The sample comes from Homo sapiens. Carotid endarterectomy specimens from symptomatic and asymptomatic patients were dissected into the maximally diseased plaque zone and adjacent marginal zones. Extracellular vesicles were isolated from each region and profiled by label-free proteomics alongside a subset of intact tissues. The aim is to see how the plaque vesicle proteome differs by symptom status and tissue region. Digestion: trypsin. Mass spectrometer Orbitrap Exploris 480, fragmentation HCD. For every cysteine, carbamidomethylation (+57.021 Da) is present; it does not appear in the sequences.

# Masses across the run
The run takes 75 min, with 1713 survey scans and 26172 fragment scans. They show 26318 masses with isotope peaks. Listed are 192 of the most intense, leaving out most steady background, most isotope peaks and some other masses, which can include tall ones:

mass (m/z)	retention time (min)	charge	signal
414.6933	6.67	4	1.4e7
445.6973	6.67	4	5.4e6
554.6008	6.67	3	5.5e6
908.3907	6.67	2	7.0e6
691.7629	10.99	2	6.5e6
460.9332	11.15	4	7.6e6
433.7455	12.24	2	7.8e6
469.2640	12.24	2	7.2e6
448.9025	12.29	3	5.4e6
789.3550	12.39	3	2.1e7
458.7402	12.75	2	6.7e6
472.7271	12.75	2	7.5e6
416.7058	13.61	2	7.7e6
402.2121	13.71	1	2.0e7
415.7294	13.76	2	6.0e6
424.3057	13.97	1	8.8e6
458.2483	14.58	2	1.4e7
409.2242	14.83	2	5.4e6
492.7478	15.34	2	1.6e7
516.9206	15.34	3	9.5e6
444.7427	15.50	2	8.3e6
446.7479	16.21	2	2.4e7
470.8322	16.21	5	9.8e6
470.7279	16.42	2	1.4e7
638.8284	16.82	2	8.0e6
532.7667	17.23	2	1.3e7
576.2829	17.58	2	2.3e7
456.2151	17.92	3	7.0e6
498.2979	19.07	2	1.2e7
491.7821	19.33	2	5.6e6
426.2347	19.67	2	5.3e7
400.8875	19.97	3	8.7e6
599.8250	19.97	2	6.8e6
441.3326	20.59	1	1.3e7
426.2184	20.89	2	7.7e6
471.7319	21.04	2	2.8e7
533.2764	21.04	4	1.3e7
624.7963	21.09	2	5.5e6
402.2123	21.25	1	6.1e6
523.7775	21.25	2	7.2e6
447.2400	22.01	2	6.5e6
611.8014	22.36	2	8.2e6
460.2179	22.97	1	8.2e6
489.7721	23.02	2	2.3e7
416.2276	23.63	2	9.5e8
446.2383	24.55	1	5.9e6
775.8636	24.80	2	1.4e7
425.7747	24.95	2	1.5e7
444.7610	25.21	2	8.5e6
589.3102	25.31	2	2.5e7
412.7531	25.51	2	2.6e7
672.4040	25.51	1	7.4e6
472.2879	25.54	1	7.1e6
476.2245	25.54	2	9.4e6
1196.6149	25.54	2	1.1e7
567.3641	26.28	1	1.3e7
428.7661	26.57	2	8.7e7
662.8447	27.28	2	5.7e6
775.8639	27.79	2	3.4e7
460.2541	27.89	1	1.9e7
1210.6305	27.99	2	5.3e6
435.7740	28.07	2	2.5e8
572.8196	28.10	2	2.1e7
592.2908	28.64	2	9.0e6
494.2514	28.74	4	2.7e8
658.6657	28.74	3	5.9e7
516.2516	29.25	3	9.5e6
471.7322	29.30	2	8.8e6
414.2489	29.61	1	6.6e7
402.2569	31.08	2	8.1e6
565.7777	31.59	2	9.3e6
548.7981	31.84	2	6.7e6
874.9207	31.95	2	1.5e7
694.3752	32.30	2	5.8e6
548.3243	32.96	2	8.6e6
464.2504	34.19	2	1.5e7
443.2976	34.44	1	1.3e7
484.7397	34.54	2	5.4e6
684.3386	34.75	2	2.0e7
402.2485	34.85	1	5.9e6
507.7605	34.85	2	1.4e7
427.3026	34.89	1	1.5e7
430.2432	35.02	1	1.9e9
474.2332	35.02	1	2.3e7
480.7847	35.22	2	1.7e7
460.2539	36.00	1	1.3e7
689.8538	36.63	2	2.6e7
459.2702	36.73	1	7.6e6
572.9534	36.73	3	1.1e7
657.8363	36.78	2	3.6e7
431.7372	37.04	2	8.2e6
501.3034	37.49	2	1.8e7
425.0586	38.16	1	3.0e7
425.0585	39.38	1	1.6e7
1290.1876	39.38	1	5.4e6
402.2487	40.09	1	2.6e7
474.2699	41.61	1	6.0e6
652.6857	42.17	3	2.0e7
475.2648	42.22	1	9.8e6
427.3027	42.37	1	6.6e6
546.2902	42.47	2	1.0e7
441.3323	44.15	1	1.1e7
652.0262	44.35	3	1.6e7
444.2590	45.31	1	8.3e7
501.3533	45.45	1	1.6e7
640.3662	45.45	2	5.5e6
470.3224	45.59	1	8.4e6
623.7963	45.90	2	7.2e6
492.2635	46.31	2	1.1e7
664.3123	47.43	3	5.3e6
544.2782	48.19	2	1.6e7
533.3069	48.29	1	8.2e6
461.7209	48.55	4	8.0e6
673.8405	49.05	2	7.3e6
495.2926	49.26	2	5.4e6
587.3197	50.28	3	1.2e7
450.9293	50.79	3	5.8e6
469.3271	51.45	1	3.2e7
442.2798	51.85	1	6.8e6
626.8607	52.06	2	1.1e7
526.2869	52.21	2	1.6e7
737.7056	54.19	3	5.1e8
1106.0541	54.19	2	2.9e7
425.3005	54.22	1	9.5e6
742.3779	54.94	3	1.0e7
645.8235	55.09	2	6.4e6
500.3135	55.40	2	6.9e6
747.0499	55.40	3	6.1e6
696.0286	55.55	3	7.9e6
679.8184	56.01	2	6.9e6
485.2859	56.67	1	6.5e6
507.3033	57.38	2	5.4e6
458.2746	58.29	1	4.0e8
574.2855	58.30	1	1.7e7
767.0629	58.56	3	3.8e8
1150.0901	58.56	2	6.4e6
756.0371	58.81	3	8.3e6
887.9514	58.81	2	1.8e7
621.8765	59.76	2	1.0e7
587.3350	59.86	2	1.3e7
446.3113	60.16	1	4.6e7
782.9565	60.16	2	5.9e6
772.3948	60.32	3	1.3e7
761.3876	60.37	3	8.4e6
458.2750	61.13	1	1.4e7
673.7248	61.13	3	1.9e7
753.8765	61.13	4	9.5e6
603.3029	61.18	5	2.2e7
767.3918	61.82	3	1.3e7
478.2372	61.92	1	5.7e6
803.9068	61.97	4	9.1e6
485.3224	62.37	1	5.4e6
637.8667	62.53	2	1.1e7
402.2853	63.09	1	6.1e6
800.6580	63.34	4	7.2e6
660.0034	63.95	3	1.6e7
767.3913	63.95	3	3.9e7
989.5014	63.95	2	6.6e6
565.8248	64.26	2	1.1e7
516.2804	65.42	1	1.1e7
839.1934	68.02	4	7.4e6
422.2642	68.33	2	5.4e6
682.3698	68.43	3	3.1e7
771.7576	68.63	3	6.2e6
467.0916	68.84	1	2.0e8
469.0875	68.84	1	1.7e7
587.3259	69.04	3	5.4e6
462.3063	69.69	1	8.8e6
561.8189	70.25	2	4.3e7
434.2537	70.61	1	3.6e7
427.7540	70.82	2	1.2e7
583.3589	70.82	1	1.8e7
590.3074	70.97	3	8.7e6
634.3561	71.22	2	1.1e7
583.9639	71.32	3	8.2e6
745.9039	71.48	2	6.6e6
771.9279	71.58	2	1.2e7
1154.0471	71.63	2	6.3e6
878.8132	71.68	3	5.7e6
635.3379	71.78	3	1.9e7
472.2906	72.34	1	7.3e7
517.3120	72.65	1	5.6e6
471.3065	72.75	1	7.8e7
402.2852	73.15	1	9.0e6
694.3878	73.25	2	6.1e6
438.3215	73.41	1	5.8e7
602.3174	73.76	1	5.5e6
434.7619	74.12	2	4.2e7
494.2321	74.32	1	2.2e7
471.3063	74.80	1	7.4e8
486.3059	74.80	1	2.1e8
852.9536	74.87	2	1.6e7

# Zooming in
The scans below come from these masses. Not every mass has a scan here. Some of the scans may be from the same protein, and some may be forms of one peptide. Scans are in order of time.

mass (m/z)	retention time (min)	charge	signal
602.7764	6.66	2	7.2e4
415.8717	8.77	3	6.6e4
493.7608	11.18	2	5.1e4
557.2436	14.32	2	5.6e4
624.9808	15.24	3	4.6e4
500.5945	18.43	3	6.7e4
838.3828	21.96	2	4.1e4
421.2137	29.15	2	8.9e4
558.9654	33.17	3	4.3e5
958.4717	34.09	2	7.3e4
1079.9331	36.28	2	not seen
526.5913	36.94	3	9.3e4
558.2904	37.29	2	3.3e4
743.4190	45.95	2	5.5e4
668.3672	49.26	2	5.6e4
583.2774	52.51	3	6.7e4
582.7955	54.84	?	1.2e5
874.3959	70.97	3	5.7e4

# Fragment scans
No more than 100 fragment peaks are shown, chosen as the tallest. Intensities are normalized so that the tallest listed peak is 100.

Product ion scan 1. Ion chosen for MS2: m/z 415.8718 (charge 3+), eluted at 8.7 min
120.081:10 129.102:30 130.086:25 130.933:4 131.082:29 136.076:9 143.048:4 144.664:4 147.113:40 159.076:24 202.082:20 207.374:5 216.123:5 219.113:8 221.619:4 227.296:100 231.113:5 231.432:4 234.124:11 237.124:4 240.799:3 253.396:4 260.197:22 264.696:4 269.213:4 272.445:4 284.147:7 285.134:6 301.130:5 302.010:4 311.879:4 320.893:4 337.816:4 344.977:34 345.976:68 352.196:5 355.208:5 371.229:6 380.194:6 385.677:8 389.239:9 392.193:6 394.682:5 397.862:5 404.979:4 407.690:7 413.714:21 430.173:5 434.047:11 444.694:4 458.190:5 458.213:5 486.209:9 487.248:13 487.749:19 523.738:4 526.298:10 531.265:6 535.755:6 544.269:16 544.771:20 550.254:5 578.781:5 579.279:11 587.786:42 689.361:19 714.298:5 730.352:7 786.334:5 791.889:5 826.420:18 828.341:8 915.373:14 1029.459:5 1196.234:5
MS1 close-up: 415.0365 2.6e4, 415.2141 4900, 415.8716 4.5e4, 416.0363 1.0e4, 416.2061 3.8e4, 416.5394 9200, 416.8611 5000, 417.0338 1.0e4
Sequences that fit: {"ASNFHYHELK": "99%"}
From: Calcium-activated potassium channel subunit alpha-1 (KCNMA1, Q12791)
Peak assignments: y9²⁺ at 587.786 | y1 at 147.113 | y1-H2O at 129.102 | a2 at 131.082 | y1-NH3 at 130.086 | b2 at 159.076 | y2 at 260.197 | y6²⁺ at 413.714 | y8²⁺+i at 544.771 | y5 at 689.361 | y6 at 826.420 | y8²⁺ at 544.269 | y7²⁺ at 487.248 | immonium F at 120.081 | y4 at 526.298 | immonium Y at 136.076 | SNFH internal at 486.209 | y3 at 389.239 | y8-NH3²⁺ at 535.755 | HEL internal at 380.194 | y9³⁺ at 392.193 | y3-H2O at 371.229 | y9-H2O²⁺ at 578.781 | b9²⁺ at 550.254 | YHE internal at 430.173

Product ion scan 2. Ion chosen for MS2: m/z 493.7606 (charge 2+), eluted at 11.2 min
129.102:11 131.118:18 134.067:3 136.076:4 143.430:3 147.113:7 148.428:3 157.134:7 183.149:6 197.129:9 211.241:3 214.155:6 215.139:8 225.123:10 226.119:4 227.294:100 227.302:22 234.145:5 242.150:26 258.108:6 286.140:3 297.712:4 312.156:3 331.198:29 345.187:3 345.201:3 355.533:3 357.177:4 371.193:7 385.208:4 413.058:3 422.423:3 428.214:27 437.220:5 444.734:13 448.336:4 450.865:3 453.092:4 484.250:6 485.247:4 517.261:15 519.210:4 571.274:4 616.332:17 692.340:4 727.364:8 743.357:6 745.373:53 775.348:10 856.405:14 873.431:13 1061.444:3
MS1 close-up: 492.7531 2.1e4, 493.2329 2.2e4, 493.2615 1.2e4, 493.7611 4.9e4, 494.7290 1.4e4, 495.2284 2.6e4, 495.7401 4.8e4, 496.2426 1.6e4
Sequences that fit: {"IQEVGEPSK": "99%"}
From: Translocation protein SEC62 (SEC62, Q99442)
Peak assignments: y7 at 745.373 | y3 at 331.198 | y8-H2O²⁺ at 428.214 | b2 at 242.150 | y6 at 616.332 | y5 at 517.261 | y8-NH3 at 856.405 | y8 at 873.431 | y1-H2O at 129.102 | b2-NH3 at 225.123 | y7-H2O at 727.364 | b3 at 371.193 | y1 at 147.113 | a2 at 214.155 | QE internal at 258.108 | y8²⁺ at 437.220 | y2 at 234.145 | QEV internal at 357.177 | p-NH3²⁺ at 485.247 | EVG internal at 286.140

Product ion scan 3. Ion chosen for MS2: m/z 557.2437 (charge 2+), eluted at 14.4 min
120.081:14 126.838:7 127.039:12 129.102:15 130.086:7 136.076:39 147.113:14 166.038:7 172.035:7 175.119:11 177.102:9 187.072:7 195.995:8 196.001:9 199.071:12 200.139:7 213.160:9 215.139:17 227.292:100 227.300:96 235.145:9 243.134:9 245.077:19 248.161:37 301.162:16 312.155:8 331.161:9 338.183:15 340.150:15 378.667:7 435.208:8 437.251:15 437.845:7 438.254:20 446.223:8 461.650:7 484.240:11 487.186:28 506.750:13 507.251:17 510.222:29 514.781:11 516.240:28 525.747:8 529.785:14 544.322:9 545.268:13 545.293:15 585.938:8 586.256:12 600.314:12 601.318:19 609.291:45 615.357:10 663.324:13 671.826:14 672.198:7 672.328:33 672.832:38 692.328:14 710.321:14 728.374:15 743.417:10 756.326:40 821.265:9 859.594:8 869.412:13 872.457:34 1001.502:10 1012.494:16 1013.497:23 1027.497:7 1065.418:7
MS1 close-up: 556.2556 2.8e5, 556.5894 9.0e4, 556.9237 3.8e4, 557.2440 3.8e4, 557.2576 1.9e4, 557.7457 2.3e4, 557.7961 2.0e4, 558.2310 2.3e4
Sequences that fit: {"EDIM[+15.9949]VM[+15.9949]DTK": "99%"}
From: Inositol 1,4,5-trisphosphate-gated calcium channel ITPR1 (ITPR1, Q14643)
Peak assignments: y5 at 609.291 | y6 at 756.326 | y2 at 248.161 | y4 at 510.222 | b4-H2O at 487.186 | b2 at 245.077 | b3-H2O at 340.150 | y5-CH4SO at 545.293 | y1-H2O at 129.102 | y6-CH4SO at 692.328 | y1 at 147.113 | y7 at 869.412 | b5-H2O at 586.256 | y4-CH4SO at 446.223 | y7²⁺ at 435.208 | y6²⁺ at 378.667 | y1-NH3 at 130.086

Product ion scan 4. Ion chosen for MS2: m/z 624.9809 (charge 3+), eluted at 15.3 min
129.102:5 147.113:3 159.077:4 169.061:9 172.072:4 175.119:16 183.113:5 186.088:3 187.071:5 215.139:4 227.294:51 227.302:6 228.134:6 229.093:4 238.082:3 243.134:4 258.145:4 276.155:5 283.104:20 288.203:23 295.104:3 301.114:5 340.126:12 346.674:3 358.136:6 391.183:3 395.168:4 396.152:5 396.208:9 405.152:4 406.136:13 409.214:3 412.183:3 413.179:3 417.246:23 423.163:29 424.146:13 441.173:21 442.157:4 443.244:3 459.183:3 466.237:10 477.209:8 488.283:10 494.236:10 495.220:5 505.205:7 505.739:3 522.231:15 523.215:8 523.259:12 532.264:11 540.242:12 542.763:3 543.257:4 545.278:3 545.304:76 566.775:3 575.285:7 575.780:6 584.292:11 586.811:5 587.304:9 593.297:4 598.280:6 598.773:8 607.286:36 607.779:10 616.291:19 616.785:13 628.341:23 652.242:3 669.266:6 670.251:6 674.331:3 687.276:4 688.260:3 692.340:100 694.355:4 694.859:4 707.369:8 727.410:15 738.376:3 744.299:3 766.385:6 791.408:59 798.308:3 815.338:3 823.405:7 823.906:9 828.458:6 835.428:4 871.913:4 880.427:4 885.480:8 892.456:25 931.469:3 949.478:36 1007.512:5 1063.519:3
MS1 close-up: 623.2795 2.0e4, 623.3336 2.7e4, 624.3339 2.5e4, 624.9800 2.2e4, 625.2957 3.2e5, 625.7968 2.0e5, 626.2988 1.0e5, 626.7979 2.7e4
Sequences that fit: {"INNGSSQADGTLKPVDEK": "99%"}
From: Calcium-activated potassium channel subunit alpha-1 (KCNMA1, Q12791)
Peak assignments: b14²⁺ at 692.340 | y16²⁺+i at 823.906 | y5 at 587.304 | y16²⁺ at 823.405 | y15²⁺ at 766.385 | b2 at 228.134 | y1-H2O at 129.102 | y2 at 276.155 | y11²⁺ at 586.811 | y13²⁺+i at 694.859 | y2-H2O at 258.145 | y13²⁺ at 694.355 | y17²⁺ at 880.427 | y17-NH3²⁺ at 871.913 | y1 at 147.113 | y3 at 391.183

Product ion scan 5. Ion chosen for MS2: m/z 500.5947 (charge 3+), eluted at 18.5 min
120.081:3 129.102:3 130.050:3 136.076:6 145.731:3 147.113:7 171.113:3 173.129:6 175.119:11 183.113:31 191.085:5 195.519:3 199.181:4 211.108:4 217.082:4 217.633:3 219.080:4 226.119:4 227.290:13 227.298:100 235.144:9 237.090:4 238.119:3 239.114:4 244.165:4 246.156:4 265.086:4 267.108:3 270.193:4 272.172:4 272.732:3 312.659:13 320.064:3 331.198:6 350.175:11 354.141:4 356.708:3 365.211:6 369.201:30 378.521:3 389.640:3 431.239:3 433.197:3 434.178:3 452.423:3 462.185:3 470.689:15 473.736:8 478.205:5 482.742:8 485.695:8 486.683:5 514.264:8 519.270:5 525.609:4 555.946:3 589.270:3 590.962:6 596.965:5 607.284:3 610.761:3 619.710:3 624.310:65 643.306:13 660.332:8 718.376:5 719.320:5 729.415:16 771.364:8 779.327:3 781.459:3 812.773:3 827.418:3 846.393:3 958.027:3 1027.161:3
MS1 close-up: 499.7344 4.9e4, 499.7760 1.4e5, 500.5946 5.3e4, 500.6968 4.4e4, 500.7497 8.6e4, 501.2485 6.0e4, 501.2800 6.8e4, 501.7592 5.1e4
Sequences that fit: {"RLEDEQPSTLSPK": "90%"}
From: a variant or close relative of Calcium-activated potassium channel subunit alpha-1 (KCNMA1, Q12791)
Peak assignments: y7 at 729.415 | b5 at 643.306 | b4 at 514.264 | b6 at 771.364 | y1 at 147.113 | y7²⁺ at 365.211 | y3 at 331.198 | y2 at 244.165 | b2 at 270.193 | y11-NH3²⁺ at 607.284 | y1-H2O at 129.102

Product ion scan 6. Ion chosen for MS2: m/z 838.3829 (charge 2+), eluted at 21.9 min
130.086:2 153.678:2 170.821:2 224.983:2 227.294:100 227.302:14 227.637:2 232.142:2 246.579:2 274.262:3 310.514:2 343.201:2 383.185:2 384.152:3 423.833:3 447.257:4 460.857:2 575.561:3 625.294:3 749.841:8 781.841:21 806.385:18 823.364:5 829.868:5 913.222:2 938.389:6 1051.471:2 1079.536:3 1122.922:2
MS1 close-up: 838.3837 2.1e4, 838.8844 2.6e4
Sequences that fit: {"IPGNDQIDNM[+15.9949]DSNVK": "90%"}
From: Calcium-activated potassium channel subunit alpha-1 (KCNMA1, Q12791)
Peak assignments: y14²⁺ at 781.841 | p-CH4SO²⁺ at 806.385 | y14-CH4SO²⁺ at 749.841 | y8 at 938.389 | p-NH3²⁺ at 829.868 | y7 at 823.364 | y4 at 447.257 | b6 at 625.294 | PGND internal at 384.152 | y3-NH3 at 343.201 | y9 at 1051.471 | y1-NH3 at 130.086

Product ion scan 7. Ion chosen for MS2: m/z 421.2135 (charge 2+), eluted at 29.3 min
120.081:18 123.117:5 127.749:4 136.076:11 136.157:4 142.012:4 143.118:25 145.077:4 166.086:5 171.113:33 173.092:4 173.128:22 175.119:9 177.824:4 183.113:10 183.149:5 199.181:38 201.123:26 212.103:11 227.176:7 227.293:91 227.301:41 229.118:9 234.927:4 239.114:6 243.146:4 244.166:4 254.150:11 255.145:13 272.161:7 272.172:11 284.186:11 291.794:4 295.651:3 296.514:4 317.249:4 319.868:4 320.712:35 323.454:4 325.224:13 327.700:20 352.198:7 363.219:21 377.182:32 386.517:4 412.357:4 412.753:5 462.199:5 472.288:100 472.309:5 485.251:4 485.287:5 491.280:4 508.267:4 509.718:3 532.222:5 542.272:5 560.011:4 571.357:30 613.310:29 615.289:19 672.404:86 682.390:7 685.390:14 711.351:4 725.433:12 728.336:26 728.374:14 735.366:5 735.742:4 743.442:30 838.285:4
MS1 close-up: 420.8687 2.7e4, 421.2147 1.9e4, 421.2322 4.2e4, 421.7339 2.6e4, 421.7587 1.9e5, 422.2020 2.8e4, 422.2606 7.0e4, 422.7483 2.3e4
Sequences that fit: {"LDAGFYR": "90%"}
From: Protein sidekick-1 (SDK1, Q7Z5N4)
Peak assignments: y5 at 613.310 | a2 at 201.123 | y6 at 728.336 | immonium F at 120.081 | immonium Y at 136.076 | b2 at 229.118 | y1 at 175.119 | a3 at 272.161 | y4 at 542.272 | y3 at 485.251

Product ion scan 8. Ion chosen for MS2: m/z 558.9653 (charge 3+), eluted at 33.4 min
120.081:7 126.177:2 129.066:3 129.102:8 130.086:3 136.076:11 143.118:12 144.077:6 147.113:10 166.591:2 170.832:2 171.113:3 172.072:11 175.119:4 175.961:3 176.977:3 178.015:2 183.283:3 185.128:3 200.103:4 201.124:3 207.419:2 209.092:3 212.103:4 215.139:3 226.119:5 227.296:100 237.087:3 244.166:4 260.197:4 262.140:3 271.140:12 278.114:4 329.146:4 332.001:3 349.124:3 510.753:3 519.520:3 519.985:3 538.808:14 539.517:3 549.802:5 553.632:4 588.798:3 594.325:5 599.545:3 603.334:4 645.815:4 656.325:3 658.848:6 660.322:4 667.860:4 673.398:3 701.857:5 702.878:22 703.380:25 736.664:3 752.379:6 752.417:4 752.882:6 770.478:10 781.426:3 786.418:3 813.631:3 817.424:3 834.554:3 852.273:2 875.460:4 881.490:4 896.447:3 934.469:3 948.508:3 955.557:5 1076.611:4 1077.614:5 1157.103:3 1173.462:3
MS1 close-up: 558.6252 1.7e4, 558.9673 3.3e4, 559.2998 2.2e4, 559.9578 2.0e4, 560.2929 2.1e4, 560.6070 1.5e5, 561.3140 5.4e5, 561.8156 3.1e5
Sequences that fit: {"NGVAQEPVHLDSPAIK": "90%"}
From: Alpha-1B-glycoprotein (A1BG, P04217)
Peak assignments: y13²⁺+i at 703.380 | y13²⁺ at 702.878 | y10²⁺ at 538.808 | b3 at 271.140 | b2 at 172.072 | y1 at 147.113 | y1-H2O at 129.102 | a2 at 144.077 | y12-NH3²⁺ at 658.848 | y11-H2O²⁺ at 594.325 | y10+i at 1077.614 | y10 at 1076.611 | y11²⁺ at 603.334 | AQE internal at 329.146 | y2 at 260.197 | y14²⁺ at 752.417 | y1-NH3 at 130.086

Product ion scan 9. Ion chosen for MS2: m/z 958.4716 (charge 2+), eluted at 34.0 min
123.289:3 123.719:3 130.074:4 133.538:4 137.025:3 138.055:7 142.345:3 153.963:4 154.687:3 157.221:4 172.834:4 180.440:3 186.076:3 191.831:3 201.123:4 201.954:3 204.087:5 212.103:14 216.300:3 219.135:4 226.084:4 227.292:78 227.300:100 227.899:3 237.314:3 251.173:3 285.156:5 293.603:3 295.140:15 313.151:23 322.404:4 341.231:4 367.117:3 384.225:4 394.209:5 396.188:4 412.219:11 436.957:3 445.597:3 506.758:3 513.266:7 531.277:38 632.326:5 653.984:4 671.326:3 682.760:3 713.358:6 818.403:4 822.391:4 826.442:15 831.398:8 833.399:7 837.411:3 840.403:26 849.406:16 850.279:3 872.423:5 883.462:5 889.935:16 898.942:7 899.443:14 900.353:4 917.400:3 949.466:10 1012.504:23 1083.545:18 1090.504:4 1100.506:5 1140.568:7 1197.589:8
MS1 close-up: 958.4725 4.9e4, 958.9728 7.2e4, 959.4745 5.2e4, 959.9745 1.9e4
Sequences that fit: {"ALRDGAELGEAGGSTPNTVT": "99%"}
From: Mas-related G-protein coupled receptor member F (MRGPRF, Q96AM1)
Peak assignments: y5 at 531.277 | b18-H2O²⁺ at 840.403 | b10 at 1012.504 | TPN internal at 313.151 | b11 at 1083.545 | b19-H2O²⁺ at 889.935 | b18²⁺ at 849.406 | TPN-H2O internal at 295.140 | b8 at 826.442 | b19²⁺+i at 899.443 | PNTV internal at 412.219 | p-H2O²⁺ at 949.466 | b13 at 1197.589 | b12 at 1140.568 | y5-H2O at 513.266 | b19²⁺ at 898.942 | y9 at 833.399 | b7 at 713.358 | y6 at 632.326 | b9 at 883.462 | y2-H2O at 201.123 | y12 at 1090.504 | b3 at 341.231 | y2 at 219.135 | b10²⁺ at 506.758

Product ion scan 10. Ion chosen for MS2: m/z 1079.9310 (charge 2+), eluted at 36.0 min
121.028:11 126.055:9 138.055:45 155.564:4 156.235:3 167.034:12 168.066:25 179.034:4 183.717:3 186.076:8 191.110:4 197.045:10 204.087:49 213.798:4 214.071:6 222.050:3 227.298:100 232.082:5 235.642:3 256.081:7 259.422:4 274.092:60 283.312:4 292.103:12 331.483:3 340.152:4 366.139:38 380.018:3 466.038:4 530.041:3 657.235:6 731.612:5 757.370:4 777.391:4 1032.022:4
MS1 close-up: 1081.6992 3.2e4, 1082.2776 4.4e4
Sequences that fit: unidentified

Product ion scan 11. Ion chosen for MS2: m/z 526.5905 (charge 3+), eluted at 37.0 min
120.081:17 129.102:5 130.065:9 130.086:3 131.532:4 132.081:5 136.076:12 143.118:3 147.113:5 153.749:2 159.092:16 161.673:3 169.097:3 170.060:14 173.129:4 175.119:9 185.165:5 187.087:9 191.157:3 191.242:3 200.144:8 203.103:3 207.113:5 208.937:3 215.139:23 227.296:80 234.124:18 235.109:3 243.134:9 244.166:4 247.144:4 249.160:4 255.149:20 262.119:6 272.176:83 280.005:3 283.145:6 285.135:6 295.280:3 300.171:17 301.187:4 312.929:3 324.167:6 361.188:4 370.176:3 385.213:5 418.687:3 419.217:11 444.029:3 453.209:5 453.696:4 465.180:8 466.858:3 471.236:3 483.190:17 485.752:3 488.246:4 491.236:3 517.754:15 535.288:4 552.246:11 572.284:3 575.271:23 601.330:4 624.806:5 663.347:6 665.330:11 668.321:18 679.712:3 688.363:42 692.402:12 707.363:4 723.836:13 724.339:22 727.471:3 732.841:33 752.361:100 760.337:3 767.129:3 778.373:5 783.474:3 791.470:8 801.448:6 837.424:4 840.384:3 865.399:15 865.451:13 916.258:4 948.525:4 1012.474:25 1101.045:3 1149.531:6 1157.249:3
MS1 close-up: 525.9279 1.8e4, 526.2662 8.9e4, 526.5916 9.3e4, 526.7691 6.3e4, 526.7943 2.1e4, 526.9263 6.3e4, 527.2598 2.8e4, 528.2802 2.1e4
Sequences that fit: {"IESVHFSDQFSGPK": "99%"}
From: PAT complex subunit CCDC47 (CCDC47, Q96A33)
Peak assignments: y13²⁺ at 732.841 | y9 at 1012.474 | a2 at 215.139 | y10²⁺ at 575.271 | y13-H2O²⁺+i at 724.339 | y12²⁺ at 668.321 | immonium F at 120.081 | y8 at 865.399 | y13-H2O²⁺ at 723.836 | b2 at 243.134 | y6 at 663.347 | SVH internal at 324.167 | y10 at 1149.531 | ESVH internal at 453.209 | y7 at 778.373 | y1 at 147.113 | y11²⁺ at 624.806 | y1-H2O at 129.102 | y3 at 301.187 | y2 at 244.166 | y5 at 535.288 | SVHF internal at 471.236 | y1-NH3 at 130.086
Further peaks fit a co-eluting peptide: WISIM[+15.9949]TER, 2+, precursor 526.27. Ions: y1 at 175.119 | b2 at 300.171 | y4 at 552.246 | y5 at 665.330 | y6 at 752.361 | y7 at 865.451

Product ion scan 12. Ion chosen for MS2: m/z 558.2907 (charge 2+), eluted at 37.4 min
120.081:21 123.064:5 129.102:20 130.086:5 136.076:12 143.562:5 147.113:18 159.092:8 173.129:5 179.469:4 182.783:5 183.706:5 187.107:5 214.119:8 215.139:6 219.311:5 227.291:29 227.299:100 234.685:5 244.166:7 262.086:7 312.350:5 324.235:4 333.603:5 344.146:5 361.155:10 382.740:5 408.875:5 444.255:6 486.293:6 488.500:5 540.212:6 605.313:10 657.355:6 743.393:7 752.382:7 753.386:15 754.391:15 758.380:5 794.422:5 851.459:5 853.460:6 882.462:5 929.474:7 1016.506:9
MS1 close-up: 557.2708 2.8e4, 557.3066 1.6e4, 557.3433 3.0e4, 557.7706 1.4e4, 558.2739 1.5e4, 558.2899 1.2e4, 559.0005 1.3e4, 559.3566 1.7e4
Sequences that fit: {"VSWQEPLEK": "90%"}
From: Protein sidekick-1 (SDK1, Q7Z5N4)
Peak assignments: y1-H2O at 129.102 | y1 at 147.113 | y8 at 1016.506 | immonium W at 159.092 | y7 at 929.474 | y6 at 743.393 | y4 at 486.293 | y1-NH3 at 130.086 | b2 at 187.107

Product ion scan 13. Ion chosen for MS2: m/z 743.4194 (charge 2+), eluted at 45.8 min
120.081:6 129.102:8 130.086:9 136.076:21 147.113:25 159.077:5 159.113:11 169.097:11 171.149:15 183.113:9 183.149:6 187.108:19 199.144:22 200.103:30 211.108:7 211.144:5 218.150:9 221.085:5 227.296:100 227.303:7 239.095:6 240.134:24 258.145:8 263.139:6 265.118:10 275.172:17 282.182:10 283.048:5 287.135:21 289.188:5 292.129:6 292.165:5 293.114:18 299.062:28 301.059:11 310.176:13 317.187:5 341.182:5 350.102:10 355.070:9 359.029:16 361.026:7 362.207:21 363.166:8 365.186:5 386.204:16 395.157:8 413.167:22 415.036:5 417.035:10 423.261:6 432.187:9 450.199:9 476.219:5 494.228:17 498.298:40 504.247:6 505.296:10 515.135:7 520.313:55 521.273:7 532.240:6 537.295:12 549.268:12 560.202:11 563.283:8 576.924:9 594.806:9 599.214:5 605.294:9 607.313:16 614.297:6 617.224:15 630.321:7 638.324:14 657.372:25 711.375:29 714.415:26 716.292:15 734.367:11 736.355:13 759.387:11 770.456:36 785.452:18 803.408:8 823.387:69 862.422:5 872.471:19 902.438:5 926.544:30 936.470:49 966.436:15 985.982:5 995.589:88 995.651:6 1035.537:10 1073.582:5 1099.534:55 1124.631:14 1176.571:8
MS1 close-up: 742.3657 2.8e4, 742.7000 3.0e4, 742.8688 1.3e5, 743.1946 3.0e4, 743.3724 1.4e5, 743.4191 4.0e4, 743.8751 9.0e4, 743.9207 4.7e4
Sequences that fit: {"VVYEPLAPVQGVSK": "90%"}
From: Protein sidekick-1 (SDK1, Q7Z5N4)
Peak assignments: y10 at 995.589 | y10²⁺ at 498.298 | y7 at 714.415 | y1 at 147.113 | b2 at 199.144 | immonium Y at 136.076 | b3 at 362.207 | y8 at 785.452 | a2 at 171.149 | y11 at 1124.631 | y1-NH3 at 130.086 | y1-H2O at 129.102

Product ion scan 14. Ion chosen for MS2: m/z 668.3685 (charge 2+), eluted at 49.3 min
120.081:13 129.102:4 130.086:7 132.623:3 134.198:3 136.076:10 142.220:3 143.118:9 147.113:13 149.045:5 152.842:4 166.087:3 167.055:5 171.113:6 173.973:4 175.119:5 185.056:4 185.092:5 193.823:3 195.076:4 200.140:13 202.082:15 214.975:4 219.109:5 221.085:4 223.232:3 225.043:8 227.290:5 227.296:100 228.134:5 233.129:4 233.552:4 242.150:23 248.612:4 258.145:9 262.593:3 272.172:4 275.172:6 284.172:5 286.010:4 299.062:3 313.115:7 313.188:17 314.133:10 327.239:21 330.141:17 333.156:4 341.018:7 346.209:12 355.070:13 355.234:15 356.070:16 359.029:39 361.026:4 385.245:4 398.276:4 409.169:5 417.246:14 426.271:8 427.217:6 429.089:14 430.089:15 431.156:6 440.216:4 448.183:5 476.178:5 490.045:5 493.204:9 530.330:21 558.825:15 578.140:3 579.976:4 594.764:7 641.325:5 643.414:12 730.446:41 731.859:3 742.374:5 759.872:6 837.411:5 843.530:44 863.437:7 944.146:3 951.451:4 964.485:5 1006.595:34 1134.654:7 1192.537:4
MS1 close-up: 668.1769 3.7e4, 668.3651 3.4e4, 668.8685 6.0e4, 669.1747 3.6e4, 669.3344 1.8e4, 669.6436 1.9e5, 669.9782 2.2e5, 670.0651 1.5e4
Sequences that fit: {"SNQYLSILAAQK": "99%"}
From: Calcium-activated potassium channel subunit beta-1 (KCNMB1, Q16558)
Peak assignments: y8 at 843.530 | y7 at 730.446 | y9 at 1006.595 | y5 at 530.330 | b3 at 330.141 | y10-H2O²⁺ at 558.825 | b2 at 202.082 | y4 at 417.246 | y1 at 147.113 | y6 at 643.414 | y3 at 346.209 | immonium Y at 136.076 | b4 at 493.204 | y2-NH3 at 258.145 | b3-NH3 at 313.115 | y10 at 1134.654 | y1-NH3 at 130.086 | y2 at 275.172 | b4-NH3 at 476.178 | y1-H2O at 129.102 | b2-NH3 at 185.056 | SILA internal at 385.245

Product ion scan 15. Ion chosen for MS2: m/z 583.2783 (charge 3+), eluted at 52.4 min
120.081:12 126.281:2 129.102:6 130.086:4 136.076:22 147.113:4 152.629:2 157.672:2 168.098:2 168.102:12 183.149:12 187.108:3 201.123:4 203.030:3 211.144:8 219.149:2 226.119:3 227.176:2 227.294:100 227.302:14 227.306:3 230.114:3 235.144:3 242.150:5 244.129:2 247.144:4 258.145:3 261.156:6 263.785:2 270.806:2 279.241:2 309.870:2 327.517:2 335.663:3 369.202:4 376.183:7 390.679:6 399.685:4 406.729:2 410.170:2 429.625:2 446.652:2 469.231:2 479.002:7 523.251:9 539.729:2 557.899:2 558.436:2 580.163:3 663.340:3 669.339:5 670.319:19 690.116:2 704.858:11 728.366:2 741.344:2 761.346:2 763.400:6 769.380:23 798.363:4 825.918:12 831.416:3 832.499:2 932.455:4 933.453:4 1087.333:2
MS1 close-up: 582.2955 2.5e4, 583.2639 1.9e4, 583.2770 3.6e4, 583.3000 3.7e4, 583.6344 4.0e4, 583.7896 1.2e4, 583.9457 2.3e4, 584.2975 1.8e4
Sequences that fit: {"IQDEQTTYVFFDNK": "99%"}
From: Junctional adhesion molecule C (JAM3, Q9BX67)
Peak assignments: immonium Y at 136.076 | y5 at 670.319 | immonium F at 120.081 | y4 at 523.251 | y3 at 376.183 | y2 at 261.156 | y1-H2O at 129.102 | b2 at 242.150 | y1-NH3 at 130.086 | y7+i at 933.453 | y1 at 147.113 | b7-H2O at 798.363 | y7 at 932.455 | y5²⁺ at 335.663 | y2-NH3 at 244.129 | FFD internal at 410.170

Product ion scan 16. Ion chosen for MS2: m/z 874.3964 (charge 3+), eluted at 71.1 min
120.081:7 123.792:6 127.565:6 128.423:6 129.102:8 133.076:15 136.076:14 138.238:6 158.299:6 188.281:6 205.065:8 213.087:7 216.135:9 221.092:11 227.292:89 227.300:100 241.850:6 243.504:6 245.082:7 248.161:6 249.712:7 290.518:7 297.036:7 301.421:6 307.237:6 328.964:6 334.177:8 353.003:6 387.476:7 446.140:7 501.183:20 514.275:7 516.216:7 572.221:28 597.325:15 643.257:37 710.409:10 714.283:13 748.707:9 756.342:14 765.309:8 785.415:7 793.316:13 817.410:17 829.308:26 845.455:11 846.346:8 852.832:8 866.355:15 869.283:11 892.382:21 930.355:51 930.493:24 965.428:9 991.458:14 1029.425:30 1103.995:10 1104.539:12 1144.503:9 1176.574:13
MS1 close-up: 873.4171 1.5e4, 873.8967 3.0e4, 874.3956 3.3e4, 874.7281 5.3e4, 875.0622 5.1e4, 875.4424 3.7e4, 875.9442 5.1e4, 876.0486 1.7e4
Sequences that fit: {"YGLPDSLAILSEM[+15.9949]GEVTDGMM[+31.9898]DTK": "20%", "YGLPDSLAILSEM[+15.9949]GEVTDGM[+31.9898]MDTK": "15%"}
From: PAT complex subunit CCDC47 (CCDC47, Q96A33), if the peptide is right
Peak assignments under the best match: y8 at 930.355 | y9 at 1029.425 | y7 at 829.308 | b9 at 930.493 | b8 at 817.410 | PDSLAI internal at 597.325 | immonium Y at 136.076 | y6 at 714.283 | b2 at 221.092 | y21²⁺ at 1144.503 | b3 at 334.177 | y1-H2O at 129.102 | y15²⁺ at 846.346 | y2 at 248.161

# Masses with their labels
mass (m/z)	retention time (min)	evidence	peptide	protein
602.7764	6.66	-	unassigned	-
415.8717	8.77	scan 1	ASNFHYHELK	KCNMA1
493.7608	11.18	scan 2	IQEVGEPSK	SEC62
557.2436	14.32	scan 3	EDIM[+15.9949]VM[+15.9949]DTK	ITPR1
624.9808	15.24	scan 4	INNGSSQADGTLKPVDEK	KCNMA1
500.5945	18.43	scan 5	RLEDEQPSTLSPK	a variant or close relative of KCNMA1
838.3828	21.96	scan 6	IPGNDQIDNM[+15.9949]DSNVK	KCNMA1
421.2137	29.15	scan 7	LDAGFYR	SDK1
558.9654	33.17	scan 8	NGVAQEPVHLDSPAIK	A1BG
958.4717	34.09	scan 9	ALRDGAELGEAGGSTPNTVT	MRGPRF
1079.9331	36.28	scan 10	unassigned	-
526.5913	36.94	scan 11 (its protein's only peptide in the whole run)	IESVHFSDQFSGPK	CCDC47 (rests on one peptide)
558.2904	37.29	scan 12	VSWQEPLEK	SDK1
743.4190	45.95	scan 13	VVYEPLAPVQGVSK	SDK1
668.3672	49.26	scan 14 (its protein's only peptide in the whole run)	SNQYLSILAAQK	KCNMB1 (rests on one peptide)
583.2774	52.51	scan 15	IQDEQTTYVFFDNK	JAM3
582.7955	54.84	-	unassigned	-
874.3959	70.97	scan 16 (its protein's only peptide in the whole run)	YGLPDSLAILSEM[+15.9949]GEVTDGMM[+31.9898]DTK (only a guess)	CCDC47, if the peptide is right (rests on one peptide)

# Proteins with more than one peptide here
- Scans 1, 4, 5 and 6: 4 peptides of Calcium-activated potassium channel subunit alpha-1 (KCNMA1, Q12791) or of its close relatives.
- Scans 7, 12 and 13: 3 peptides of Protein sidekick-1 (SDK1, Q7Z5N4). These scans cover residues 162-168, 990-998 and 1837-1850 of its 2213 residues.